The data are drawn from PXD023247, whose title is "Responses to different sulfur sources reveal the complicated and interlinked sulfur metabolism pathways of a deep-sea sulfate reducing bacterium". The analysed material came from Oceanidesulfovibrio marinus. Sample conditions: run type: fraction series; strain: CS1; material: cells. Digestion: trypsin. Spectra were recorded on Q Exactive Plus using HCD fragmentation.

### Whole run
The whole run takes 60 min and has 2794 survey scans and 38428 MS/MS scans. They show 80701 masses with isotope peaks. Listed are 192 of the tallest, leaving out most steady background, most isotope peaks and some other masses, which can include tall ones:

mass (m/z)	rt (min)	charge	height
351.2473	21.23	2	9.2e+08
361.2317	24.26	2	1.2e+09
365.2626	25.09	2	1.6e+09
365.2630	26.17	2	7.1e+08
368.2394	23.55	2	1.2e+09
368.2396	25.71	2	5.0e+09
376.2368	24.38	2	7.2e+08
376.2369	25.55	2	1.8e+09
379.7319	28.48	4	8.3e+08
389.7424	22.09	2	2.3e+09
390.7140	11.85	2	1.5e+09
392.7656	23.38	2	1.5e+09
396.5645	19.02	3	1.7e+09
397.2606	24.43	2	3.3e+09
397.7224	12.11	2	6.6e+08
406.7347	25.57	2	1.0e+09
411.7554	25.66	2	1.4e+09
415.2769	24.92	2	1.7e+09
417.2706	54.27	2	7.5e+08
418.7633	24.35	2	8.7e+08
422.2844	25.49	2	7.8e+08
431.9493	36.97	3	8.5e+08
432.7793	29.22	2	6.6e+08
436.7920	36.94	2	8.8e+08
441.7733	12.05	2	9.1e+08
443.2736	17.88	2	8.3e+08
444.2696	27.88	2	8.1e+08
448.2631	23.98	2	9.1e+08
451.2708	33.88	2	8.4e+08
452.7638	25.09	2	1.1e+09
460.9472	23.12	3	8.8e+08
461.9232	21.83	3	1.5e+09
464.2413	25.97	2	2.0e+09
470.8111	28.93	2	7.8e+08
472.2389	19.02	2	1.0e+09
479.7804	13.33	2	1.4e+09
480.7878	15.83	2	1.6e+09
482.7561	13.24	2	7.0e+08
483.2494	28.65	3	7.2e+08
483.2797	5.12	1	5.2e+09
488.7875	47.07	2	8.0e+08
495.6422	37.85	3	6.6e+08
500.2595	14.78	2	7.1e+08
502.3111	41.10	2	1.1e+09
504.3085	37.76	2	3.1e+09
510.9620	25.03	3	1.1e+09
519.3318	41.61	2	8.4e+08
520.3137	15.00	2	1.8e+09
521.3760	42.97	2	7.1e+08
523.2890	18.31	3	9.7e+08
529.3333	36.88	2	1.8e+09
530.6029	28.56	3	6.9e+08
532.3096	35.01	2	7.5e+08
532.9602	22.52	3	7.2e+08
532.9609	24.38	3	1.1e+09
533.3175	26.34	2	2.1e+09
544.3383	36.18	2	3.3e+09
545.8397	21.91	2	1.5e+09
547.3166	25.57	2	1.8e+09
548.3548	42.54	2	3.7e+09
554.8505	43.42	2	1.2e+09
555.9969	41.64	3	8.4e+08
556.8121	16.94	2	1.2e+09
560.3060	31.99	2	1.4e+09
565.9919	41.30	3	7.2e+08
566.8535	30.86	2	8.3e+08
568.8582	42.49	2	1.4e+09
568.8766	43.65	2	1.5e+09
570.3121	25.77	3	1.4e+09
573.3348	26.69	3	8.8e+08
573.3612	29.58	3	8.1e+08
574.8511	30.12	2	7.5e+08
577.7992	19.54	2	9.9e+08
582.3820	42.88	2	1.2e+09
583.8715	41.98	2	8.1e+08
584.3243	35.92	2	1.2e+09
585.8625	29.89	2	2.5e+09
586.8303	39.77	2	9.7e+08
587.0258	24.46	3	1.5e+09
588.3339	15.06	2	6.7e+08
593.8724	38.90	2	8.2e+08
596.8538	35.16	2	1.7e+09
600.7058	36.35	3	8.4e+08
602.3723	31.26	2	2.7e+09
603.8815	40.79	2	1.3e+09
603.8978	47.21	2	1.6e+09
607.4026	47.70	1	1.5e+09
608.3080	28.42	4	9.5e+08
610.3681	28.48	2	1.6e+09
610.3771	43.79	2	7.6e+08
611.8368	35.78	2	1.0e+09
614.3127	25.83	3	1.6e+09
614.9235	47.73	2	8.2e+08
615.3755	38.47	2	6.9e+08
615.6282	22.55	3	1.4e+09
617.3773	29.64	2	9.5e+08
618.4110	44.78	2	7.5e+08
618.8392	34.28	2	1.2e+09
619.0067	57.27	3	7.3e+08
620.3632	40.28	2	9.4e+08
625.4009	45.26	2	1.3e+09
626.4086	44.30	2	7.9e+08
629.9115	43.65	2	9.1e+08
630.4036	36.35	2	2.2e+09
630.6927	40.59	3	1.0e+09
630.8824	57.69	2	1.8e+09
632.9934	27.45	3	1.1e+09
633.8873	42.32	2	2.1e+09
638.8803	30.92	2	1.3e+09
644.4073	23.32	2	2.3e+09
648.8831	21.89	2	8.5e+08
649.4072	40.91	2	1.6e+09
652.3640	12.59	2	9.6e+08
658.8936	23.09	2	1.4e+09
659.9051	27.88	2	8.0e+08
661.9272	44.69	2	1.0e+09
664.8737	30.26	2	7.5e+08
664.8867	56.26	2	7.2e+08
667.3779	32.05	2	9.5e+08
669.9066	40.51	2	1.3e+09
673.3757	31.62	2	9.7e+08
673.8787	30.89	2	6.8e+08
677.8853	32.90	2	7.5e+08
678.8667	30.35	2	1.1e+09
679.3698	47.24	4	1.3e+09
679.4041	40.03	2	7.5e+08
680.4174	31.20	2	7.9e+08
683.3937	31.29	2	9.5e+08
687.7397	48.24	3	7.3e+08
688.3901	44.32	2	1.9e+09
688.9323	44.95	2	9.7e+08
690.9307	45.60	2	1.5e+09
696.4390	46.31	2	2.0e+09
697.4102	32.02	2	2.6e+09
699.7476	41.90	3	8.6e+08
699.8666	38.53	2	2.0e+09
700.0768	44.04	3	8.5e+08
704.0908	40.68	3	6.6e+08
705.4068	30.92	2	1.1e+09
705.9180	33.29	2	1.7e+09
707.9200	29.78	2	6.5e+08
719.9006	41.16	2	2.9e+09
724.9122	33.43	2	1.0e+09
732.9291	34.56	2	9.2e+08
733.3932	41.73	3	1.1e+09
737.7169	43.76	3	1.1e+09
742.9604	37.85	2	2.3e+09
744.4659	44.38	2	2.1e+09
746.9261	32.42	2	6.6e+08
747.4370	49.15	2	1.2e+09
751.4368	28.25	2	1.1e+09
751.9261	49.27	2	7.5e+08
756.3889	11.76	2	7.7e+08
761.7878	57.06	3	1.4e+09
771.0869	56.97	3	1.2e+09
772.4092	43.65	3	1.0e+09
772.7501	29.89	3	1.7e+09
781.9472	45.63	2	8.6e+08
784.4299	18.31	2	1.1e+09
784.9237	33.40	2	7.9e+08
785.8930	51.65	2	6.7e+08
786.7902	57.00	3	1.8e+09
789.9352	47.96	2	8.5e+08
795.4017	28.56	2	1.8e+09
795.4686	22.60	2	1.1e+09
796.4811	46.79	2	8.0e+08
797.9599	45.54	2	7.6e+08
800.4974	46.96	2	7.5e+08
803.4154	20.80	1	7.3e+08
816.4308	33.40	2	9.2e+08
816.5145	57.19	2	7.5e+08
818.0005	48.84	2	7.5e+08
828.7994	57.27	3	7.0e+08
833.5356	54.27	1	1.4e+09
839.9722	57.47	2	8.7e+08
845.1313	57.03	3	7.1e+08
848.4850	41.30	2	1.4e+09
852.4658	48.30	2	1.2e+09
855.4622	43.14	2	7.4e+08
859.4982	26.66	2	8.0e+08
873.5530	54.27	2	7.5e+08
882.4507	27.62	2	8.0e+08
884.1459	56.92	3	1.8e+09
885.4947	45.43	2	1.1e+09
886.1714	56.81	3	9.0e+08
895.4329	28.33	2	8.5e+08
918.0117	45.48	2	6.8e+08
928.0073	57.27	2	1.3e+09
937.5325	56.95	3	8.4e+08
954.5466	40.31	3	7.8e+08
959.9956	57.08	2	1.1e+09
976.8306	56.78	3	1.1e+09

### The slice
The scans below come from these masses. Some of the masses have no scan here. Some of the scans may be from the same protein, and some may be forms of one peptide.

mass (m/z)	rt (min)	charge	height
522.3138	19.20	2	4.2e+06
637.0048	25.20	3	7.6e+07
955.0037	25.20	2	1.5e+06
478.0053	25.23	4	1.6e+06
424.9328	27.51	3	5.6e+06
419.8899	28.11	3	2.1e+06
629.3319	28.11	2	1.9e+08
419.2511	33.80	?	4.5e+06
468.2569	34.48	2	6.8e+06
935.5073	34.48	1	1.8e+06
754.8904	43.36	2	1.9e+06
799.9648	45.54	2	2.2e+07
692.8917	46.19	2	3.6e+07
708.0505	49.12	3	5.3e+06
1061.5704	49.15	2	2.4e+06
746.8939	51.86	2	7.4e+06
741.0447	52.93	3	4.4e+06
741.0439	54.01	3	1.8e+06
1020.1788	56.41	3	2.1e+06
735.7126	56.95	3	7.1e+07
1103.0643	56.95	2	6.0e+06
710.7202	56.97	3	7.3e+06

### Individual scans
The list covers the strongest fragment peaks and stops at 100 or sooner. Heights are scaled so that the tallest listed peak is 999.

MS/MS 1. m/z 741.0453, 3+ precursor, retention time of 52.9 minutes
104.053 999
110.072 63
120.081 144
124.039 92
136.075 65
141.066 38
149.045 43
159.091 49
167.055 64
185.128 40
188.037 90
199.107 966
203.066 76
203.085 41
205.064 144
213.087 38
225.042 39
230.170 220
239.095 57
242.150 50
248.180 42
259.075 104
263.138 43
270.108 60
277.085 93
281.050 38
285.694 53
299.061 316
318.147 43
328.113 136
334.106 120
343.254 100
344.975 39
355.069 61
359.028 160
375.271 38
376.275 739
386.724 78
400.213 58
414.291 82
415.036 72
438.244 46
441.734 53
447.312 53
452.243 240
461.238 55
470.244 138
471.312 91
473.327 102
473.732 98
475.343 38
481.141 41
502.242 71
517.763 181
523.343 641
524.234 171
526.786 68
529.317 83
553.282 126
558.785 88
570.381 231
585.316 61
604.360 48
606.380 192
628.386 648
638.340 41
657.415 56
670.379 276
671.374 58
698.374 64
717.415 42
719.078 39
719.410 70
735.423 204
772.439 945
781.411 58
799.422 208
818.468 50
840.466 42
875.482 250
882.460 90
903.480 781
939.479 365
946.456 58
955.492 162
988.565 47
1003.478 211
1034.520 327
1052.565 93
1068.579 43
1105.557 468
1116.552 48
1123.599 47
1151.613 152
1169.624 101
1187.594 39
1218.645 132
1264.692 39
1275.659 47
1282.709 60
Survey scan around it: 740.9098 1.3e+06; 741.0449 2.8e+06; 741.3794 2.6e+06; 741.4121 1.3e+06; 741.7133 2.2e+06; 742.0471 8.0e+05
Sequences that fit:
#1 (tmt)-IAGVSDMMALGM(ox)EM(ox)FK(tmt)	99%
Protein: inorganic diphosphatase (DQK91_20870, A0A6M4XCM7)
Fragment assignments:
104.053,Imm-M
120.081,Imm-F
185.128,internal AL
203.066,internal SD
203.085,internal MA
205.064,internal GM(ox)
230.170,tag ion
242.150,internal ALG
259.075,internal M(ox)E-18
277.085,internal M(ox)E
318.147,internal LGM(ox)
334.106,internal SDM
343.254,b1
376.275,y1
400.213,y4^2
414.291,b2
441.734,y5-64^2
470.244,y6-64^2
471.312,b3
473.732,y5^2
481.141,internal GM(ox)EM(ox)
502.242,y6^2
523.343,y2
526.786,y7-64^2
558.785,y7^2
570.381,b4
606.380,y3-64
657.415,b5
670.379,y3
735.423,y4-64
772.439,b6
781.411,y4-18
799.422,y4
875.482,a7
882.460,y5-64
903.480,b7
939.479,y6-64
946.456,y5
1003.478,y6
1034.520,b8
1052.565,y7-64
1105.557,b9
1116.552,y7
1123.599,y8-64
1187.594,y8
1218.645,b10
1275.659,b11

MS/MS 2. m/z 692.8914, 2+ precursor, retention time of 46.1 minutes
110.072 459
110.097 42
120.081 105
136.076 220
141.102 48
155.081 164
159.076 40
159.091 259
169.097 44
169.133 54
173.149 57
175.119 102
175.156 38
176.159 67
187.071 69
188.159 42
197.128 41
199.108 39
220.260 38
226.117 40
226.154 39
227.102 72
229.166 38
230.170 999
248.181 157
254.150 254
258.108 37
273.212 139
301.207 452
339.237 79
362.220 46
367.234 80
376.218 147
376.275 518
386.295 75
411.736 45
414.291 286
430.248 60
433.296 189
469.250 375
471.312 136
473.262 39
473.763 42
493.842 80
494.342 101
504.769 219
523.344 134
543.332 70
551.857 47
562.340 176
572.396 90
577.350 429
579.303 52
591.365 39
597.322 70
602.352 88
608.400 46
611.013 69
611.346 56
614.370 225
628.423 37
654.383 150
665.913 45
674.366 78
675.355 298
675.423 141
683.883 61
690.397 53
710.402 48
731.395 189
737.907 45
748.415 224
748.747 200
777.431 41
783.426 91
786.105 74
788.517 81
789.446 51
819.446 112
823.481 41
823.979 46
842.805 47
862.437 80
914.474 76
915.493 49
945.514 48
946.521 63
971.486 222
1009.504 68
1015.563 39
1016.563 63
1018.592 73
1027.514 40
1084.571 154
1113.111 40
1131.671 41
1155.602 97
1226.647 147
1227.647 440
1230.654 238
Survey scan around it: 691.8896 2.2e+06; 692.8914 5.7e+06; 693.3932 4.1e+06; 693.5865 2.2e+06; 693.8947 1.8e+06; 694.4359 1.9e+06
Sequences that fit:
#1 (tmt)-ALGMEMFK(tmt)	99%
Protein: inorganic diphosphatase (DQK91_20870, A0A6M4XCM7)
Fragment assignments:
120.081,Imm-F
230.170,tag ion
273.212,a1
301.207,b1
376.275,y1
386.295,a2
414.291,b2
471.312,b3
523.344,y2
602.352,b4
654.383,y3
683.883,prec-18^2
731.395,b5
783.426,y4
862.437,b6
914.474,y5
971.486,y6
1009.504,b7
1084.571,y7

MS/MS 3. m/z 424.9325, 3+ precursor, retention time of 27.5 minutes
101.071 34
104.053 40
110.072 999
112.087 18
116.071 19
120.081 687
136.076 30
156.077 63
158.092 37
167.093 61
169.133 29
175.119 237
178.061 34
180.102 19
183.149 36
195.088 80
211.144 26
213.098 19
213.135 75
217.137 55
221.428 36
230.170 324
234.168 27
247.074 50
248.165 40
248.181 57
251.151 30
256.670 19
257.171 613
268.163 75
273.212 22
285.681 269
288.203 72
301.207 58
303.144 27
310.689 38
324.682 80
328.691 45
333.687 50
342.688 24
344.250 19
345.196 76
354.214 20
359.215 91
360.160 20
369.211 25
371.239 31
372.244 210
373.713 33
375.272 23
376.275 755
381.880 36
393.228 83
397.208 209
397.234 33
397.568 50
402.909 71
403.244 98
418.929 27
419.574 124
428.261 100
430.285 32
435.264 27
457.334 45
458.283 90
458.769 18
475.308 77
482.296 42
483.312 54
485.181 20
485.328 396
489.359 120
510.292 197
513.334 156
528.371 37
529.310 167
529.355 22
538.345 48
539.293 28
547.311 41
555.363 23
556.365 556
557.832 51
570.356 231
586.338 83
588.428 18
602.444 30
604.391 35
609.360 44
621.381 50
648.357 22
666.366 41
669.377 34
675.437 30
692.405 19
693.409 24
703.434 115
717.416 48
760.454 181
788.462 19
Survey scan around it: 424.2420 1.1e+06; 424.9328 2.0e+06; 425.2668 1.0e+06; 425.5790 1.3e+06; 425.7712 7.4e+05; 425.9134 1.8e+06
Sequences that fit:
#1 (tmt)-AALAFGHK(tmt)	99%
Protein: inorganic diphosphatase (DQK91_20870, A0A6M4XCM7)
Fragment assignments:
110.072,Imm-H
120.081,Imm-F
167.093,internal GH-28
195.088,internal GH
230.170,tag ion
257.171,y2^2
273.212,a1
285.681,y3^2
301.207,b1
344.250,a2
359.215,y4^2
372.244,b2
376.275,y1
418.929,prec-18^3
457.334,a3
485.328,b3
513.334,y2
528.371,a4
556.365,b4
570.356,y3
675.437,a5
703.434,b5
760.454,b6
788.462,y5

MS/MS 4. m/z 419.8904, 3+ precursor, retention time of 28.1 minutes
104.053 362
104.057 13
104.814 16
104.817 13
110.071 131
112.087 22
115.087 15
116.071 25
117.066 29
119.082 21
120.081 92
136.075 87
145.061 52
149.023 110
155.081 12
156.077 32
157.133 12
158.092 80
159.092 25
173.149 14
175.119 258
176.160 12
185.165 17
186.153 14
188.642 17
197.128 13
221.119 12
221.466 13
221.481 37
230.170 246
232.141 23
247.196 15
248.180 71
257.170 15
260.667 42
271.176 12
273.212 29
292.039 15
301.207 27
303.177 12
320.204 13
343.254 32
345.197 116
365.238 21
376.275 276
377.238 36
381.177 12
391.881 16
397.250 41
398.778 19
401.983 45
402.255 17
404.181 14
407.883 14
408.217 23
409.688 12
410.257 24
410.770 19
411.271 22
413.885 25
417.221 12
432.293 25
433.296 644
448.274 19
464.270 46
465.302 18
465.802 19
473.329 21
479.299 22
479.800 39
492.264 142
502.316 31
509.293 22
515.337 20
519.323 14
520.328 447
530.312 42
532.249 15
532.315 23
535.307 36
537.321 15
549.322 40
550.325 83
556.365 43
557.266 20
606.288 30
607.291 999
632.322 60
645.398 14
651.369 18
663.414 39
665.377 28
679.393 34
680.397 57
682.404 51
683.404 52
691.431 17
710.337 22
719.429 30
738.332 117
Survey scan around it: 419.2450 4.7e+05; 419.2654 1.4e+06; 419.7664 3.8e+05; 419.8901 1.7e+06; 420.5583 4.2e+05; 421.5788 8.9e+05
Sequences that fit:
#1 (tmt)-DFDMSGK(tmt)	99%
Protein: inorganic diphosphatase (DQK91_20870, A0A6M4XCM7)
Fragment assignments:
104.053,Imm-M
117.066,internal SG-28
120.081,Imm-F
145.061,internal SG
188.642,y1^2
230.170,tag ion
260.667,y3^2
345.197,b1
376.275,y1
413.885,prec-18^3
433.296,y2
464.270,a2
492.264,b2
502.316,y3-18
520.328,y3
607.291,b3
651.369,y4
710.337,a4
738.332,b4

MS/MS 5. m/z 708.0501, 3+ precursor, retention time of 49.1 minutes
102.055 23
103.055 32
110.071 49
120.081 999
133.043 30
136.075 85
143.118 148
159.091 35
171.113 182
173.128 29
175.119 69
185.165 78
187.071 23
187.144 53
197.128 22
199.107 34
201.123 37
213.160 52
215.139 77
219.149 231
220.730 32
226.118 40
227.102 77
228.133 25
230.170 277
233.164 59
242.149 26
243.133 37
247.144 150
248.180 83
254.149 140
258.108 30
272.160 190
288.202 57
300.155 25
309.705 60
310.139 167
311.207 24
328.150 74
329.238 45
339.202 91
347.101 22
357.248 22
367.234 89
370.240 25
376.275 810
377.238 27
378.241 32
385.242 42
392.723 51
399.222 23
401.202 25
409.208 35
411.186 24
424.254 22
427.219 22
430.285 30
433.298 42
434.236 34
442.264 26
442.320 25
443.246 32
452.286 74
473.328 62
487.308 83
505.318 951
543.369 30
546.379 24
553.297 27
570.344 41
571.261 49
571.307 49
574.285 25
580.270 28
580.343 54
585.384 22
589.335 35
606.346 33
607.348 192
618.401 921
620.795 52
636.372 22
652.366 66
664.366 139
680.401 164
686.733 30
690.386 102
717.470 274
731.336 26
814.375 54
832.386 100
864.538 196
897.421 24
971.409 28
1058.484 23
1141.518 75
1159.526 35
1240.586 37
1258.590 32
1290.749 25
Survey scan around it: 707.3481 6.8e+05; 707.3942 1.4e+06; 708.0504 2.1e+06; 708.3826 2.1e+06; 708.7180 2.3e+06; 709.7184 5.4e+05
Sequences that fit:
#1 AVTLGEC(cam)TPETVFVLEK(tmt)	99%
Protein: inorganic diphosphatase (DQK91_20870, A0A6M4XCM7)
Fragment assignments:
102.055,Imm-E
120.081,Imm-F
133.043,Imm-C(cam)
143.118,a2
171.113,b2
173.128,internal VT-28
185.165,internal VL-28
187.071,internal GE
187.144,internal TL-28
197.128,internal TL-18
199.107,internal TP
201.123,internal VT
213.160,internal VL
215.139,internal TL
219.149,internal VF-28
227.102,internal PE
230.170,tag ion
243.133,internal LE
247.144,internal VF
254.149,b3-18
272.160,b3
300.155,internal LGE
309.705,y3^2
310.139,internal TPE-18
328.150,internal TPE
347.101,internal GEC(cam)
357.248,a4
367.234,b4-18
376.275,y1
385.242,b4
401.202,internal TLGE
424.254,b5-18
427.219,internal PETV
442.264,b5
487.308,y2-18
505.318,y2
553.297,b6-18
571.307,b6
574.285,internal PETVF
618.401,y3
717.470,y4
731.336,b7
814.375,b8-18
832.386,b8
864.538,y5
1058.484,b10
1141.518,b11-18
1159.526,b11
1240.586,b12-18
1258.590,b12
1290.749,y9

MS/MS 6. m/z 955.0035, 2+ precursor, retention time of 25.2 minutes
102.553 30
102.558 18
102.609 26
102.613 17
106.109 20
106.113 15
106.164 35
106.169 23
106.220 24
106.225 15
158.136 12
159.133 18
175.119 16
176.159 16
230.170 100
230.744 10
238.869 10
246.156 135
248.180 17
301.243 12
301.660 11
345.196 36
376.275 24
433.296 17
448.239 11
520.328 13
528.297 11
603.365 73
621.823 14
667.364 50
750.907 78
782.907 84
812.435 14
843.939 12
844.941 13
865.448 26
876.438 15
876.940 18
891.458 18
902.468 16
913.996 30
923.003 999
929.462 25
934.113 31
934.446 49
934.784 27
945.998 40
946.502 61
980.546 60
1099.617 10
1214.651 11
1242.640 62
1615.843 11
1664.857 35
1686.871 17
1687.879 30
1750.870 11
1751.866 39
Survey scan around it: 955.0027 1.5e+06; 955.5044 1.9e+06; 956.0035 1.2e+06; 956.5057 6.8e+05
Compared with scan 4, this peptide measures about 651.34 Da heavier. The peaks in common include scan 4's b1, y1, y2 and y3.
Sequences that fit:
#1 (tmt)-DYK(tmt)DFDM(ox)SGK(tmt)	99%
Protein: inorganic diphosphatase (DQK91_20870, A0A6M4XCM7)
Fragment assignments:
230.170,tag ion
345.196,b1
376.275,y1
433.296,y2
520.328,y3
603.365,y4-64
621.823,b6^2
667.364,y4
750.907,y9-64^2
782.907,y9^2
923.003,prec-64^2
929.462,y6
945.998,prec-18^2
946.502,prec-18^2 iso1
980.546,b4
1214.651,a6
1242.640,b6

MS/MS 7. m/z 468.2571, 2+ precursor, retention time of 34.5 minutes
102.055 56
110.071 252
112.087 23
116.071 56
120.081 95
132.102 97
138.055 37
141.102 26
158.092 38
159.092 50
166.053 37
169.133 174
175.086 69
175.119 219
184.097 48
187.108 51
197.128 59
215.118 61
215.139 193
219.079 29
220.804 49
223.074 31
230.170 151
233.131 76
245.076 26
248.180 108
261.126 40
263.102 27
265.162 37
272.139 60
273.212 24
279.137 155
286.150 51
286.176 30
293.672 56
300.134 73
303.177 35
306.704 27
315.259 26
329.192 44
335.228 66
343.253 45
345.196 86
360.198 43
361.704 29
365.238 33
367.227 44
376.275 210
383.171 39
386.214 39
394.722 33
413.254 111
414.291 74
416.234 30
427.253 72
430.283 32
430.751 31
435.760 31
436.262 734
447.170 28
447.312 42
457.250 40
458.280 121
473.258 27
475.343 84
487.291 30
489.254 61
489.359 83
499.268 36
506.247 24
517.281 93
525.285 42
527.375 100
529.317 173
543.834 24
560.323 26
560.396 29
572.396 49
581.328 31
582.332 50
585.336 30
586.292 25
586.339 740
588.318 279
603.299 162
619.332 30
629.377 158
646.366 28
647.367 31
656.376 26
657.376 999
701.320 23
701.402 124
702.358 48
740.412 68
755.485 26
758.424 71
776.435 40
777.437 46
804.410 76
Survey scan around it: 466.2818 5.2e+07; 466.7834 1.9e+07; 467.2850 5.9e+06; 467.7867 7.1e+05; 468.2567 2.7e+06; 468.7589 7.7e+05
Sequences that fit:
#1 (tmt)-DLAGAM(ox)L	99%
Protein: inorganic diphosphatase (DQK91_20870, A0A6M4XCM7)
Fragment assignments:
132.102,y1
215.139,y2-64
230.170,tag ion
261.126,y2-18
279.137,y2
286.176,y3-64
345.196,b1
430.283,a2
458.280,b2
529.317,b3
586.339,b4
629.377,a5
657.376,b5
740.412,b6-64
804.410,b6

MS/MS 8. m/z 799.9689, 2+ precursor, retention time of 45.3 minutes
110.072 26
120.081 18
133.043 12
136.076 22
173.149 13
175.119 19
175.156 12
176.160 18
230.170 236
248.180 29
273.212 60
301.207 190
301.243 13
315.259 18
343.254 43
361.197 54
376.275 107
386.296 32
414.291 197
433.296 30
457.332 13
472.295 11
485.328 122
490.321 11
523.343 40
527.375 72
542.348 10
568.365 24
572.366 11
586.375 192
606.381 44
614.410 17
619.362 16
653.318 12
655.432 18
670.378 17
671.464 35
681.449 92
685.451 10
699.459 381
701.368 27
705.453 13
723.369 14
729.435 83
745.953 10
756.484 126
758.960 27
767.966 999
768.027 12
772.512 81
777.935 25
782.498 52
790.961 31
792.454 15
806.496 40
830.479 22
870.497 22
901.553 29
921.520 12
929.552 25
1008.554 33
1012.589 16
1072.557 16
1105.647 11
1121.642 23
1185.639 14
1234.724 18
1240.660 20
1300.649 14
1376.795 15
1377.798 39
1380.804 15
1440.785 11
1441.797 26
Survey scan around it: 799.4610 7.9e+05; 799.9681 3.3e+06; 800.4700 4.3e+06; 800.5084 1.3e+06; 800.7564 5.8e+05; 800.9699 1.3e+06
Sequences that fit:
#1 (tmt)-ALLSDTVM(ox)FK(tmt)	99%
Protein: inorganic diphosphatase (DQK91_20870, A0A6M4XCM7)
Fragment assignments:
120.081,Imm-F
230.170,tag ion
273.212,a1
301.207,b1
376.275,y1
386.296,a2
414.291,b2
523.343,y2
527.375,b3
606.381,y3-64
614.410,b4
670.378,y3
705.453,y4-64
729.435,b5
767.966,prec-64^2
790.961,prec-18^2
806.496,y5-64
830.479,b6
870.497,y5
901.553,a7
921.520,y6-64
929.552,b7
1008.554,y7-64
1012.589,b8-64
1072.557,y7
1121.642,y8-64
1185.639,y8
1234.724,y9-64

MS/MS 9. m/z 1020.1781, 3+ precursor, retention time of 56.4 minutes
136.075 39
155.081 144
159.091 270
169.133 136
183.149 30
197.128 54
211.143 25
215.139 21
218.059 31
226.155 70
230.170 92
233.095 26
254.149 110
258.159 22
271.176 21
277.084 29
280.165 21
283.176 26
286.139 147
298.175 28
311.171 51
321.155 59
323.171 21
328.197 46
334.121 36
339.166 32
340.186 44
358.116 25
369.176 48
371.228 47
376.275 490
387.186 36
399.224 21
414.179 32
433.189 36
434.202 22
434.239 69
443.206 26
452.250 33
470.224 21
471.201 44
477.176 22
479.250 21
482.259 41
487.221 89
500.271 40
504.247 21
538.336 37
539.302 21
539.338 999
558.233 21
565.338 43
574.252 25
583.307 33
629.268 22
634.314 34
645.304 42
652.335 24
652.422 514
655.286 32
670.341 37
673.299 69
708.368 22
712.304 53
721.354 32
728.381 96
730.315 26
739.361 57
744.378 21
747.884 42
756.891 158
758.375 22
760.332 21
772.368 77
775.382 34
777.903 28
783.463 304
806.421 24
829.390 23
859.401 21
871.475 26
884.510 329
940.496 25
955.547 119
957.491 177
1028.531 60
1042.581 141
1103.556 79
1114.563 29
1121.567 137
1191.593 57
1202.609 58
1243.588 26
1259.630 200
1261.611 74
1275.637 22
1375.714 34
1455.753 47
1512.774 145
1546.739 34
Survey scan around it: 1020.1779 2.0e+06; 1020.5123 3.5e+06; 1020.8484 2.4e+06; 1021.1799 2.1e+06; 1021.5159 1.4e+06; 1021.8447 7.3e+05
Sequences that fit:
#1 LGDLTTSSPLEM(ox)WVGPVGC(cam)SATMIYK(tmt)	98%
Protein: inorganic diphosphatase (DQK91_20870, A0A6M4XCM7)
Fragment assignments:
136.075,Imm-Y
155.081,internal GP
159.091,Imm-W
169.133,internal PV-28
183.149,internal PL-28
197.128,internal PV
211.143,internal PL
215.139,internal LT
218.059,internal GC(cam)
230.170,tag ion
233.095,internal TM
254.149,internal VGP
277.084,internal EM(ox)
280.165,internal SPL-18
286.139,b3
298.175,internal SPL
311.171,internal GPVG
334.121,internal M(ox)W
340.186,internal PLE
371.228,a4
376.275,y1
387.186,internal GDLT
399.224,b4
414.179,internal PVGC(cam)
433.189,internal M(ox)WV
482.259,b5-18
487.221,internal PLEM(ox)
500.271,b5
539.338,y2
583.307,b6-18
652.422,y3
670.341,b7-18
673.299,internal PLEM(ox)W
728.381,y11^2
747.884,y12-18^2
756.891,y12^2
772.368,internal PLEM(ox)WV
775.382,b8
783.463,y4
806.421,y13^2
884.510,y5
955.547,y6
1042.581,y7
1114.563,b11
1202.609,y8
1243.588,b12-18
1259.630,y9
1455.753,y11
1512.774,y12
1546.739,b14

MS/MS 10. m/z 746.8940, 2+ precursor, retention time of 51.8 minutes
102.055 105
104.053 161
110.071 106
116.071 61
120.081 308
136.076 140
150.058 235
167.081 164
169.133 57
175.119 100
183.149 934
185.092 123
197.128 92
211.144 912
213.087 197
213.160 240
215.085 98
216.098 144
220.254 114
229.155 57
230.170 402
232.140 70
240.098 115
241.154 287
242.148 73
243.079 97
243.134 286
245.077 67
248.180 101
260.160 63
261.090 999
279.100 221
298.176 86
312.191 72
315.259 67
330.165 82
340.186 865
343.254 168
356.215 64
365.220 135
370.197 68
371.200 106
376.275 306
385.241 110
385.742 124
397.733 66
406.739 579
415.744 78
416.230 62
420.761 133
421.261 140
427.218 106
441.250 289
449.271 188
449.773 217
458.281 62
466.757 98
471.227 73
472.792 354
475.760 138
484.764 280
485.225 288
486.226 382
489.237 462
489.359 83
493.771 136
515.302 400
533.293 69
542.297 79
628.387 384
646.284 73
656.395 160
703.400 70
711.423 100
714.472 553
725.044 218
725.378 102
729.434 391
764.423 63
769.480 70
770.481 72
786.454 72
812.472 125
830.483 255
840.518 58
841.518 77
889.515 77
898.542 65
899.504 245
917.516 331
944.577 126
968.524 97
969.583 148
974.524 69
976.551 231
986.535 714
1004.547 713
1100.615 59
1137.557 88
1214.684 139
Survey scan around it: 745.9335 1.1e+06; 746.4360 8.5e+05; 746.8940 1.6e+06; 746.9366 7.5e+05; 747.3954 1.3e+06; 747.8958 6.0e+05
Sequences that fit:
#1 (tmt)-LGDLTTSSPLEM	99%
Protein: inorganic diphosphatase (DQK91_20870, A0A6M4XCM7)
Fragment assignments:
102.055,Imm-E
104.053,Imm-M
150.058,y1
230.170,tag ion
261.090,y2-18
279.100,y2
298.176,internal SPL
315.259,a1
330.165,internal DLT
340.186,internal PLE
343.254,b1
427.218,internal SPLE
471.227,y4-18
489.237,y4
515.302,b3
628.387,b4
711.423,b5-18
729.434,b5
812.472,b6-18
830.483,b6
889.515,a7
899.504,b7-18
917.516,b7
976.551,a8
986.535,b8-18
1004.547,b8
1214.684,b10

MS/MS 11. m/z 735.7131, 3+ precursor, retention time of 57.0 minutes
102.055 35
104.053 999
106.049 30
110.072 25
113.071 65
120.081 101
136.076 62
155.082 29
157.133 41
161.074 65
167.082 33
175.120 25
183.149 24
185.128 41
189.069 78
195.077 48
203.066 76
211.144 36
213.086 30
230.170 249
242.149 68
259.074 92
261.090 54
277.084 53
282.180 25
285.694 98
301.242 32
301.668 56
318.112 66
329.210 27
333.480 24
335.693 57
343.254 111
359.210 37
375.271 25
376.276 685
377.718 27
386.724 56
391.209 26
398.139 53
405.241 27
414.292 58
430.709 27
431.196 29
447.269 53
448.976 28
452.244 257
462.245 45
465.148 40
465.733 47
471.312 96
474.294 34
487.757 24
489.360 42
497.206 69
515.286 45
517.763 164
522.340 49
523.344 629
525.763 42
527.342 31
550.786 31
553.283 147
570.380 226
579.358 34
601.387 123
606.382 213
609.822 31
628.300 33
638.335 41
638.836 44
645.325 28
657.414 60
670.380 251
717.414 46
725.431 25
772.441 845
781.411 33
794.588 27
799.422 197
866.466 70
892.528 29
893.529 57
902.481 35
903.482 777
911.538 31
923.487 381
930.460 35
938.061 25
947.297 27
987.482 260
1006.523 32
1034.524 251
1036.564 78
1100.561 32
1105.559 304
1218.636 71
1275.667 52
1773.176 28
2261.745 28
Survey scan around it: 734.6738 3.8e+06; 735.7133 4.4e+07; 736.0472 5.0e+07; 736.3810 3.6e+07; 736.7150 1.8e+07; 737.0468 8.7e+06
Against scan 1, the neutral mass is about 16.00 Da lighter. The peaks in common include that scan's b8, b9, b10, b11, y1, y2, y3 and y4. Shifted by that mass, divided by the ion's charge: scan 1's y5 to 930.460, y5^2 to 465.733, y6 to 987.482, y7 to 1100.561, y7^2 to 550.786.
Sequences that fit:
#1 (tmt)-IAGVSDMMALGMEM(ox)FK(tmt)	99%
Protein: inorganic diphosphatase (DQK91_20870, A0A6M4XCM7)
Fragment assignments:
102.055,Imm-E
104.053,Imm-M
120.081,Imm-F
157.133,internal AL-28
161.074,internal GM-28
185.128,internal AL
189.069,internal GM
203.066,internal SD
230.170,tag ion
242.149,internal ALG
259.074,internal EM(ox)-18
261.090,internal ME
277.084,internal EM(ox)
318.112,internal GME
335.693,y3^2
343.254,b1
376.276,y1
391.209,y4-18^2
414.292,b2
431.196,internal LGME
465.148,internal SDMM
465.733,y5^2
471.312,b3
523.344,y2
550.786,y7^2
570.380,b4
606.382,y3-64
657.414,b5
670.380,y3
772.441,b6
781.411,y4-18
799.422,y4
866.466,y5-64
903.482,b7
923.487,y6-64
930.460,y5
987.482,y6
1006.523,a8
1034.524,b8
1036.564,y7-64
1100.561,y7
1105.559,b9
1218.636,b10
1275.667,b11

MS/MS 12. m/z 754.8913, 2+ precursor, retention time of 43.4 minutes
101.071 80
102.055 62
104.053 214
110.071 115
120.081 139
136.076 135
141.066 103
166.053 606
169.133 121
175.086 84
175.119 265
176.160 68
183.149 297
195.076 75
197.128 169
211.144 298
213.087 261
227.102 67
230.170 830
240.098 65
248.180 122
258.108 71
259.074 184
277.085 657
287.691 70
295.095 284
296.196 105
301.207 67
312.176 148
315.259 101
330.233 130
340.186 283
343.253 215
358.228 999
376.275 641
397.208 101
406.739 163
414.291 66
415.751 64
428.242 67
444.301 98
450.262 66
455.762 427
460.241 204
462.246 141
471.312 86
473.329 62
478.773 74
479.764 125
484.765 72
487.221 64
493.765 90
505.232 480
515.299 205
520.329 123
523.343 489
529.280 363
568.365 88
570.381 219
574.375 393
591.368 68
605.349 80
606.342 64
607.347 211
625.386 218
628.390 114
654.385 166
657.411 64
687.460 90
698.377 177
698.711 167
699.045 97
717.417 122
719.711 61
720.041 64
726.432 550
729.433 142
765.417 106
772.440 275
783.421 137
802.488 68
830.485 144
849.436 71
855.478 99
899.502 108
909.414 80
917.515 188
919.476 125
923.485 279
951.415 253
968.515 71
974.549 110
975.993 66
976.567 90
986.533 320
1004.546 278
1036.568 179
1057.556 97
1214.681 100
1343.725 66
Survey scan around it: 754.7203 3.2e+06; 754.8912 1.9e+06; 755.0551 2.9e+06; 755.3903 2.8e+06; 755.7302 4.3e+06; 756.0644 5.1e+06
Compared with scan 10, the neutral mass is about 15.99 Da heavier. Shared peaks include that scan's b1, b3, b4, b5, b6, b7, b8 and b10. Moved by the same mass: scan 10's y1 to 166.053, y2 to 295.095, y4 to 505.232.
Sequences that fit:
#1 (tmt)-LGDLTTSSPLEM(ox)	99%
Protein: inorganic diphosphatase (DQK91_20870, A0A6M4XCM7)
Fragment assignments:
102.055,Imm-E
104.053,Imm-M
166.053,y1
230.170,tag ion
277.085,y2-18
295.095,y2
315.259,a1
340.186,internal PLE
343.253,b1
487.221,y4-18
505.232,y4
515.299,b3
628.390,b4
729.433,b5
802.488,a6
830.485,b6
899.502,b7-18
917.515,b7
986.533,b8-18
1004.546,b8
1214.681,b10
1343.725,b11

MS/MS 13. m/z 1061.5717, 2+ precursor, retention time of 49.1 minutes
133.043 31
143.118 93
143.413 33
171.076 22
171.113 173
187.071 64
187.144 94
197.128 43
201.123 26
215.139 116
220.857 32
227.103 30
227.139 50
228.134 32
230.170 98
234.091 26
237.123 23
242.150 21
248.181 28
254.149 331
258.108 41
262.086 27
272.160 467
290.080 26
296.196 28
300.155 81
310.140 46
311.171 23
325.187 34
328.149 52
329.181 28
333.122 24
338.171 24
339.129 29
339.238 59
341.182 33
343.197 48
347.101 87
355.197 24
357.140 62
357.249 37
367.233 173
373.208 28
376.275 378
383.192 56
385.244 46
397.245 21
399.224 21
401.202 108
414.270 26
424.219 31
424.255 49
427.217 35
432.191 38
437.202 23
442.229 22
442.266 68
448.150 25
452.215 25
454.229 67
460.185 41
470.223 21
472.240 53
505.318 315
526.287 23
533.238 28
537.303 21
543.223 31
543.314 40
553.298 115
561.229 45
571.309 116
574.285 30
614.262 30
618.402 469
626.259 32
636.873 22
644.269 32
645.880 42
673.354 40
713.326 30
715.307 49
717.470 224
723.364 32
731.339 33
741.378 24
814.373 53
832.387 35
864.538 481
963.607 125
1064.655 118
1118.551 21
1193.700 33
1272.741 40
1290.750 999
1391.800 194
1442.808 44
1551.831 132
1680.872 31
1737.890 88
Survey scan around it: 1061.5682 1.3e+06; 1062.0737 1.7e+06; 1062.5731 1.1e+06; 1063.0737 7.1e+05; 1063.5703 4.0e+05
The same neutral mass as scan 5, in a different charge state and at about the same time. The peaks in common include that scan's b7, b8, y1, y2, y3, y4, y5 and y9.
Sequences that fit:
#1 AVTLGEC(cam)TPETVFVLEK(tmt)	99%
Protein: inorganic diphosphatase (DQK91_20870, A0A6M4XCM7)
Fragment assignments:
133.043,Imm-C(cam)
143.118,a2
171.113,b2
187.071,internal GE
187.144,internal TL-28
197.128,internal TL-18
201.123,internal VT
215.139,internal TL
227.103,internal PE
230.170,tag ion
234.091,internal C(cam)T-28
254.149,b3-18
262.086,internal C(cam)T
272.160,b3
290.080,internal EC(cam)
300.155,internal LGE
310.140,internal TPE-18
328.149,internal TPE
347.101,internal GEC(cam)
357.249,a4
367.233,b4-18
376.275,y1
385.244,b4
401.202,internal TLGE
414.270,a5
424.255,b5-18
427.217,internal PETV
442.266,b5
448.150,internal GEC(cam)T
460.185,internal LGEC(cam)
505.318,y2
543.314,a6
553.298,b6-18
571.309,b6
574.285,internal PETVF
618.402,y3
636.873,y9-18^2
645.880,y9^2
673.354,internal PETVFV
713.326,b7-18
717.470,y4
731.339,b7
814.373,b8-18
832.387,b8
864.538,y5
963.607,y6
1064.655,y7
1193.700,y8
1272.741,y9-18
1290.750,y9
1391.800,y10
1551.831,y11
1680.872,y12
1737.890,y13

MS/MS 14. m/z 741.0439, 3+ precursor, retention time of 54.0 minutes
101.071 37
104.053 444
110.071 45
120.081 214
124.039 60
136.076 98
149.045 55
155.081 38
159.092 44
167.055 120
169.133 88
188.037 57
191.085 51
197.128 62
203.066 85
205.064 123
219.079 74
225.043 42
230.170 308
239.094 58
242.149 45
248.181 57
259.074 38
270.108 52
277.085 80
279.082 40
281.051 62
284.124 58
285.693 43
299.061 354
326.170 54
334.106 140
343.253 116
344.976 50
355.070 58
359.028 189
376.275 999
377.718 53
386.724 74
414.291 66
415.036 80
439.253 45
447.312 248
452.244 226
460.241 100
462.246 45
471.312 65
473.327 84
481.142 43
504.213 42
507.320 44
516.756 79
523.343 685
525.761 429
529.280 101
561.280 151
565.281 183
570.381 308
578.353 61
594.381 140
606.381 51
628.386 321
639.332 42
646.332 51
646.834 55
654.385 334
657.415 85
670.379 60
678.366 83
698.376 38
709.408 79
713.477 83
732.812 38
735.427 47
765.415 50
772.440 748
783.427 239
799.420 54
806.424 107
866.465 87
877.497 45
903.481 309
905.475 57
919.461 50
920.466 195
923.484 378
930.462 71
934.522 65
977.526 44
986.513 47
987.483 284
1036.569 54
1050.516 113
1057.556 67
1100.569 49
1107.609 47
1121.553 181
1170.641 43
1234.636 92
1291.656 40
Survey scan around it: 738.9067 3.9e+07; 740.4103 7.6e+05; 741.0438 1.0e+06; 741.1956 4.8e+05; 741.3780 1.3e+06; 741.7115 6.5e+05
Same precursor as scan 1. A modification may sit on another residue here, which would move the fragments between the two sites. Recurring here: scan 1's b2, b3, b4, b5, b6, b7, y1 and y2.
Sequences that fit:
#1 (tmt)-IAGVSDMM(ox)ALGM(ox)EMFK(tmt)	95%
Protein: inorganic diphosphatase (DQK91_20870, A0A6M4XCM7)
Fragment assignments:
104.053,Imm-M
120.081,Imm-F
191.085,internal M(ox)A-28
203.066,internal SD
205.064,internal GM(ox)
219.079,internal M(ox)A
230.170,tag ion
242.149,internal ALG
259.074,internal M(ox)E-18
277.085,internal M(ox)E
279.082,internal MM(ox)
334.106,internal SDM
343.253,b1
376.275,y1
414.291,b2
471.312,b3
481.142,internal SDMM(ox)
523.343,y2
570.381,b4
654.385,y3
657.415,b5
765.415,y4-18
772.440,b6
783.427,y4
866.465,y5-64
903.481,b7
923.484,y6-64
930.462,y5
986.513,b8-64
987.483,y6
1036.569,y7-64
1050.516,b8
1057.556,b9-64
1100.569,y7
1107.609,y8-64
1121.553,b9
1170.641,b10-64
1234.636,b10
1291.656,b11

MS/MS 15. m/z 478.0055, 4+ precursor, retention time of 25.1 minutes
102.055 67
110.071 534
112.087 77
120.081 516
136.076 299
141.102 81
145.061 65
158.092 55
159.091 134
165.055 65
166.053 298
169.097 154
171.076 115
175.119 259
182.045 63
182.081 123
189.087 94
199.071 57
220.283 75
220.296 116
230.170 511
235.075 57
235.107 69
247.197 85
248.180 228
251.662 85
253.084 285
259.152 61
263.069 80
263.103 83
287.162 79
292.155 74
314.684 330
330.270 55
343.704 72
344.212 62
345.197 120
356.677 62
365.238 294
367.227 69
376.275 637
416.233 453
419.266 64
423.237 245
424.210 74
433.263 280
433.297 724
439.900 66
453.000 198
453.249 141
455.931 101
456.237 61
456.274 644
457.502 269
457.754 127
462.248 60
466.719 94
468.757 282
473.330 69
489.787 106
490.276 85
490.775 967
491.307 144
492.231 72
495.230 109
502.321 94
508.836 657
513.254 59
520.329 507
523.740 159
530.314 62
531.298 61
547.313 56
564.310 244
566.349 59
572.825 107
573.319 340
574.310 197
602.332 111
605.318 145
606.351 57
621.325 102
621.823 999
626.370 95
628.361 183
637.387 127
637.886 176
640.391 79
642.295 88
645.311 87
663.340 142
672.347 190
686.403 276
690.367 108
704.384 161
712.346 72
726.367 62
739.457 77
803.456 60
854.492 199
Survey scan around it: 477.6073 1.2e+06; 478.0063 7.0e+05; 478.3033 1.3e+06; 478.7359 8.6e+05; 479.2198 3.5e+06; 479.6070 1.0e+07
The same neutral mass as scan 6, at another charge and at about the same time. Recurring here: scan 6's b1, b6^2, y1, y2 and y3.
Sequences that fit:
#1 (tmt)-DYK(tmt)DFDM(ox)SGK(tmt)	99%
Protein: inorganic diphosphatase (DQK91_20870, A0A6M4XCM7)
Fragment assignments:
120.081,Imm-F
136.076,Imm-Y
230.170,tag ion
251.662,y3-18^2
345.197,b1
376.275,y1
433.263,b3^2
433.297,y2
490.775,b4^2
502.321,y3-18
520.329,y3
564.310,b5^2
621.823,b6^2

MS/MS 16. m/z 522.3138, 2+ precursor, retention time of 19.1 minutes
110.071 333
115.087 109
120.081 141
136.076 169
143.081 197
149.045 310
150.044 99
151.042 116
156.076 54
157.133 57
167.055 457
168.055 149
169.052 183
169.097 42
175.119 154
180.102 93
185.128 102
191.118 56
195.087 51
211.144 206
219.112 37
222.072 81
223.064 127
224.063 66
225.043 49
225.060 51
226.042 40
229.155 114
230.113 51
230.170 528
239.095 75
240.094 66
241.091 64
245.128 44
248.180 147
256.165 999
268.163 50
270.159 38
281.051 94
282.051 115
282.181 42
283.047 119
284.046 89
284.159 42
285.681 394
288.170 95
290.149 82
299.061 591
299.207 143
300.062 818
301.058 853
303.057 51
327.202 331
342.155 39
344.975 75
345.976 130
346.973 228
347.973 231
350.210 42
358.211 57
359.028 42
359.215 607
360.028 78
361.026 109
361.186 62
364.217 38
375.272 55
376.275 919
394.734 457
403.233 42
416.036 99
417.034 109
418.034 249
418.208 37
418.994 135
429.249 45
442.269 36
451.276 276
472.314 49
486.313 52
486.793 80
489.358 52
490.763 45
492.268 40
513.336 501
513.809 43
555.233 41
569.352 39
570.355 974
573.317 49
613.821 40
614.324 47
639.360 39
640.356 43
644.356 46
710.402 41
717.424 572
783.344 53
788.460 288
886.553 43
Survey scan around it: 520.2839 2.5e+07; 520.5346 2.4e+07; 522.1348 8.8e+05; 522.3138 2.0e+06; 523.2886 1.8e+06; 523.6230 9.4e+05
Compared with scan 3, the neutral mass is about 229.16 Da lighter. Shared peaks include that scan's y1, y2, y3, y4^2 and y5. Shifted by that mass: that scan's b2 to 143.081, b3 to 256.165, b4 to 327.202.
Sequences that fit:
#1 AALAFGHK(tmt)	99%
Protein: inorganic diphosphatase (DQK91_20870, A0A6M4XCM7)
Fragment assignments:
110.071,Imm-H
115.087,a2
120.081,Imm-F
143.081,b2
157.133,internal AL-28
185.128,internal AL
191.118,internal AF-28
195.087,internal GH
219.112,internal AF
230.170,tag ion
256.165,b3
299.207,a4
327.202,b4
342.155,internal FGH
359.215,y4^2
376.275,y1
394.734,y5^2
403.233,internal ALAF
451.276,y6^2
486.793,y7^2
513.336,y2
570.355,y3
717.424,y4
788.460,y5

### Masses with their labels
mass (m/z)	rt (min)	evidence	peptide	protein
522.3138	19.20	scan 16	AALAFGHK(tmt)	inorganic diphosphatase (A0A6M4XCM7)
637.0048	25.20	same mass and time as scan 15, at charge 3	(tmt)-DYK(tmt)DFDM(ox)SGK(tmt)	inorganic diphosphatase (A0A6M4XCM7)
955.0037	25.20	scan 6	(tmt)-DYK(tmt)DFDM(ox)SGK(tmt)	inorganic diphosphatase (A0A6M4XCM7)
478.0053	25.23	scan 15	(tmt)-DYK(tmt)DFDM(ox)SGK(tmt)	inorganic diphosphatase (A0A6M4XCM7)
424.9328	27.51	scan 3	(tmt)-AALAFGHK(tmt)	inorganic diphosphatase (A0A6M4XCM7)
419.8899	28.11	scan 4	(tmt)-DFDMSGK(tmt)	inorganic diphosphatase (A0A6M4XCM7)
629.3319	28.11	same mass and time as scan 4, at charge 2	(tmt)-DFDMSGK(tmt)	inorganic diphosphatase (A0A6M4XCM7)
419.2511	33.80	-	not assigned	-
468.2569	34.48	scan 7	(tmt)-DLAGAM(ox)L	inorganic diphosphatase (A0A6M4XCM7)
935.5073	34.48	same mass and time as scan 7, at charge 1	(tmt)-DLAGAM(ox)L	inorganic diphosphatase (A0A6M4XCM7)
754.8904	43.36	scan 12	(tmt)-LGDLTTSSPLEM(ox)	inorganic diphosphatase (A0A6M4XCM7)
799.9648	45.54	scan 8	(tmt)-ALLSDTVM(ox)FK(tmt)	inorganic diphosphatase (A0A6M4XCM7)
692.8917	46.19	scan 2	(tmt)-ALGMEMFK(tmt)	inorganic diphosphatase (A0A6M4XCM7)
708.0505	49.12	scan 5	AVTLGEC(cam)TPETVFVLEK(tmt)	inorganic diphosphatase (A0A6M4XCM7)
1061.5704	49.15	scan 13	AVTLGEC(cam)TPETVFVLEK(tmt)	inorganic diphosphatase (A0A6M4XCM7)
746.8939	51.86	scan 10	(tmt)-LGDLTTSSPLEM	inorganic diphosphatase (A0A6M4XCM7)
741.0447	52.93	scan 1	(tmt)-IAGVSDMMALGM(ox)EM(ox)FK(tmt)	inorganic diphosphatase (A0A6M4XCM7)
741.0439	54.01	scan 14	(tmt)-IAGVSDMM(ox)ALGM(ox)EMFK(tmt)	inorganic diphosphatase (A0A6M4XCM7)
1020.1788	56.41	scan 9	LGDLTTSSPLEM(ox)WVGPVGC(cam)SATMIYK(tmt)	inorganic diphosphatase (A0A6M4XCM7)
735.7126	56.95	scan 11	(tmt)-IAGVSDMMALGMEM(ox)FK(tmt)	inorganic diphosphatase (A0A6M4XCM7)
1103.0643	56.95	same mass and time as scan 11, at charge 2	(tmt)-IAGVSDMMALGMEM(ox)FK(tmt)	inorganic diphosphatase (A0A6M4XCM7)
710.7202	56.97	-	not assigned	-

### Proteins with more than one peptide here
- Scans 1, 2, 3, 4, 5, 6, 7, 8, 9, 10, 11, 12, 13, 14, 15 and 16: 10 peptides of inorganic diphosphatase (DQK91_20870, A0A6M4XCM7). These scans cover residues 2-9, 35-51, 97-122, 134-140, 142-151, 169-184 and 201-210 of its 306 residues.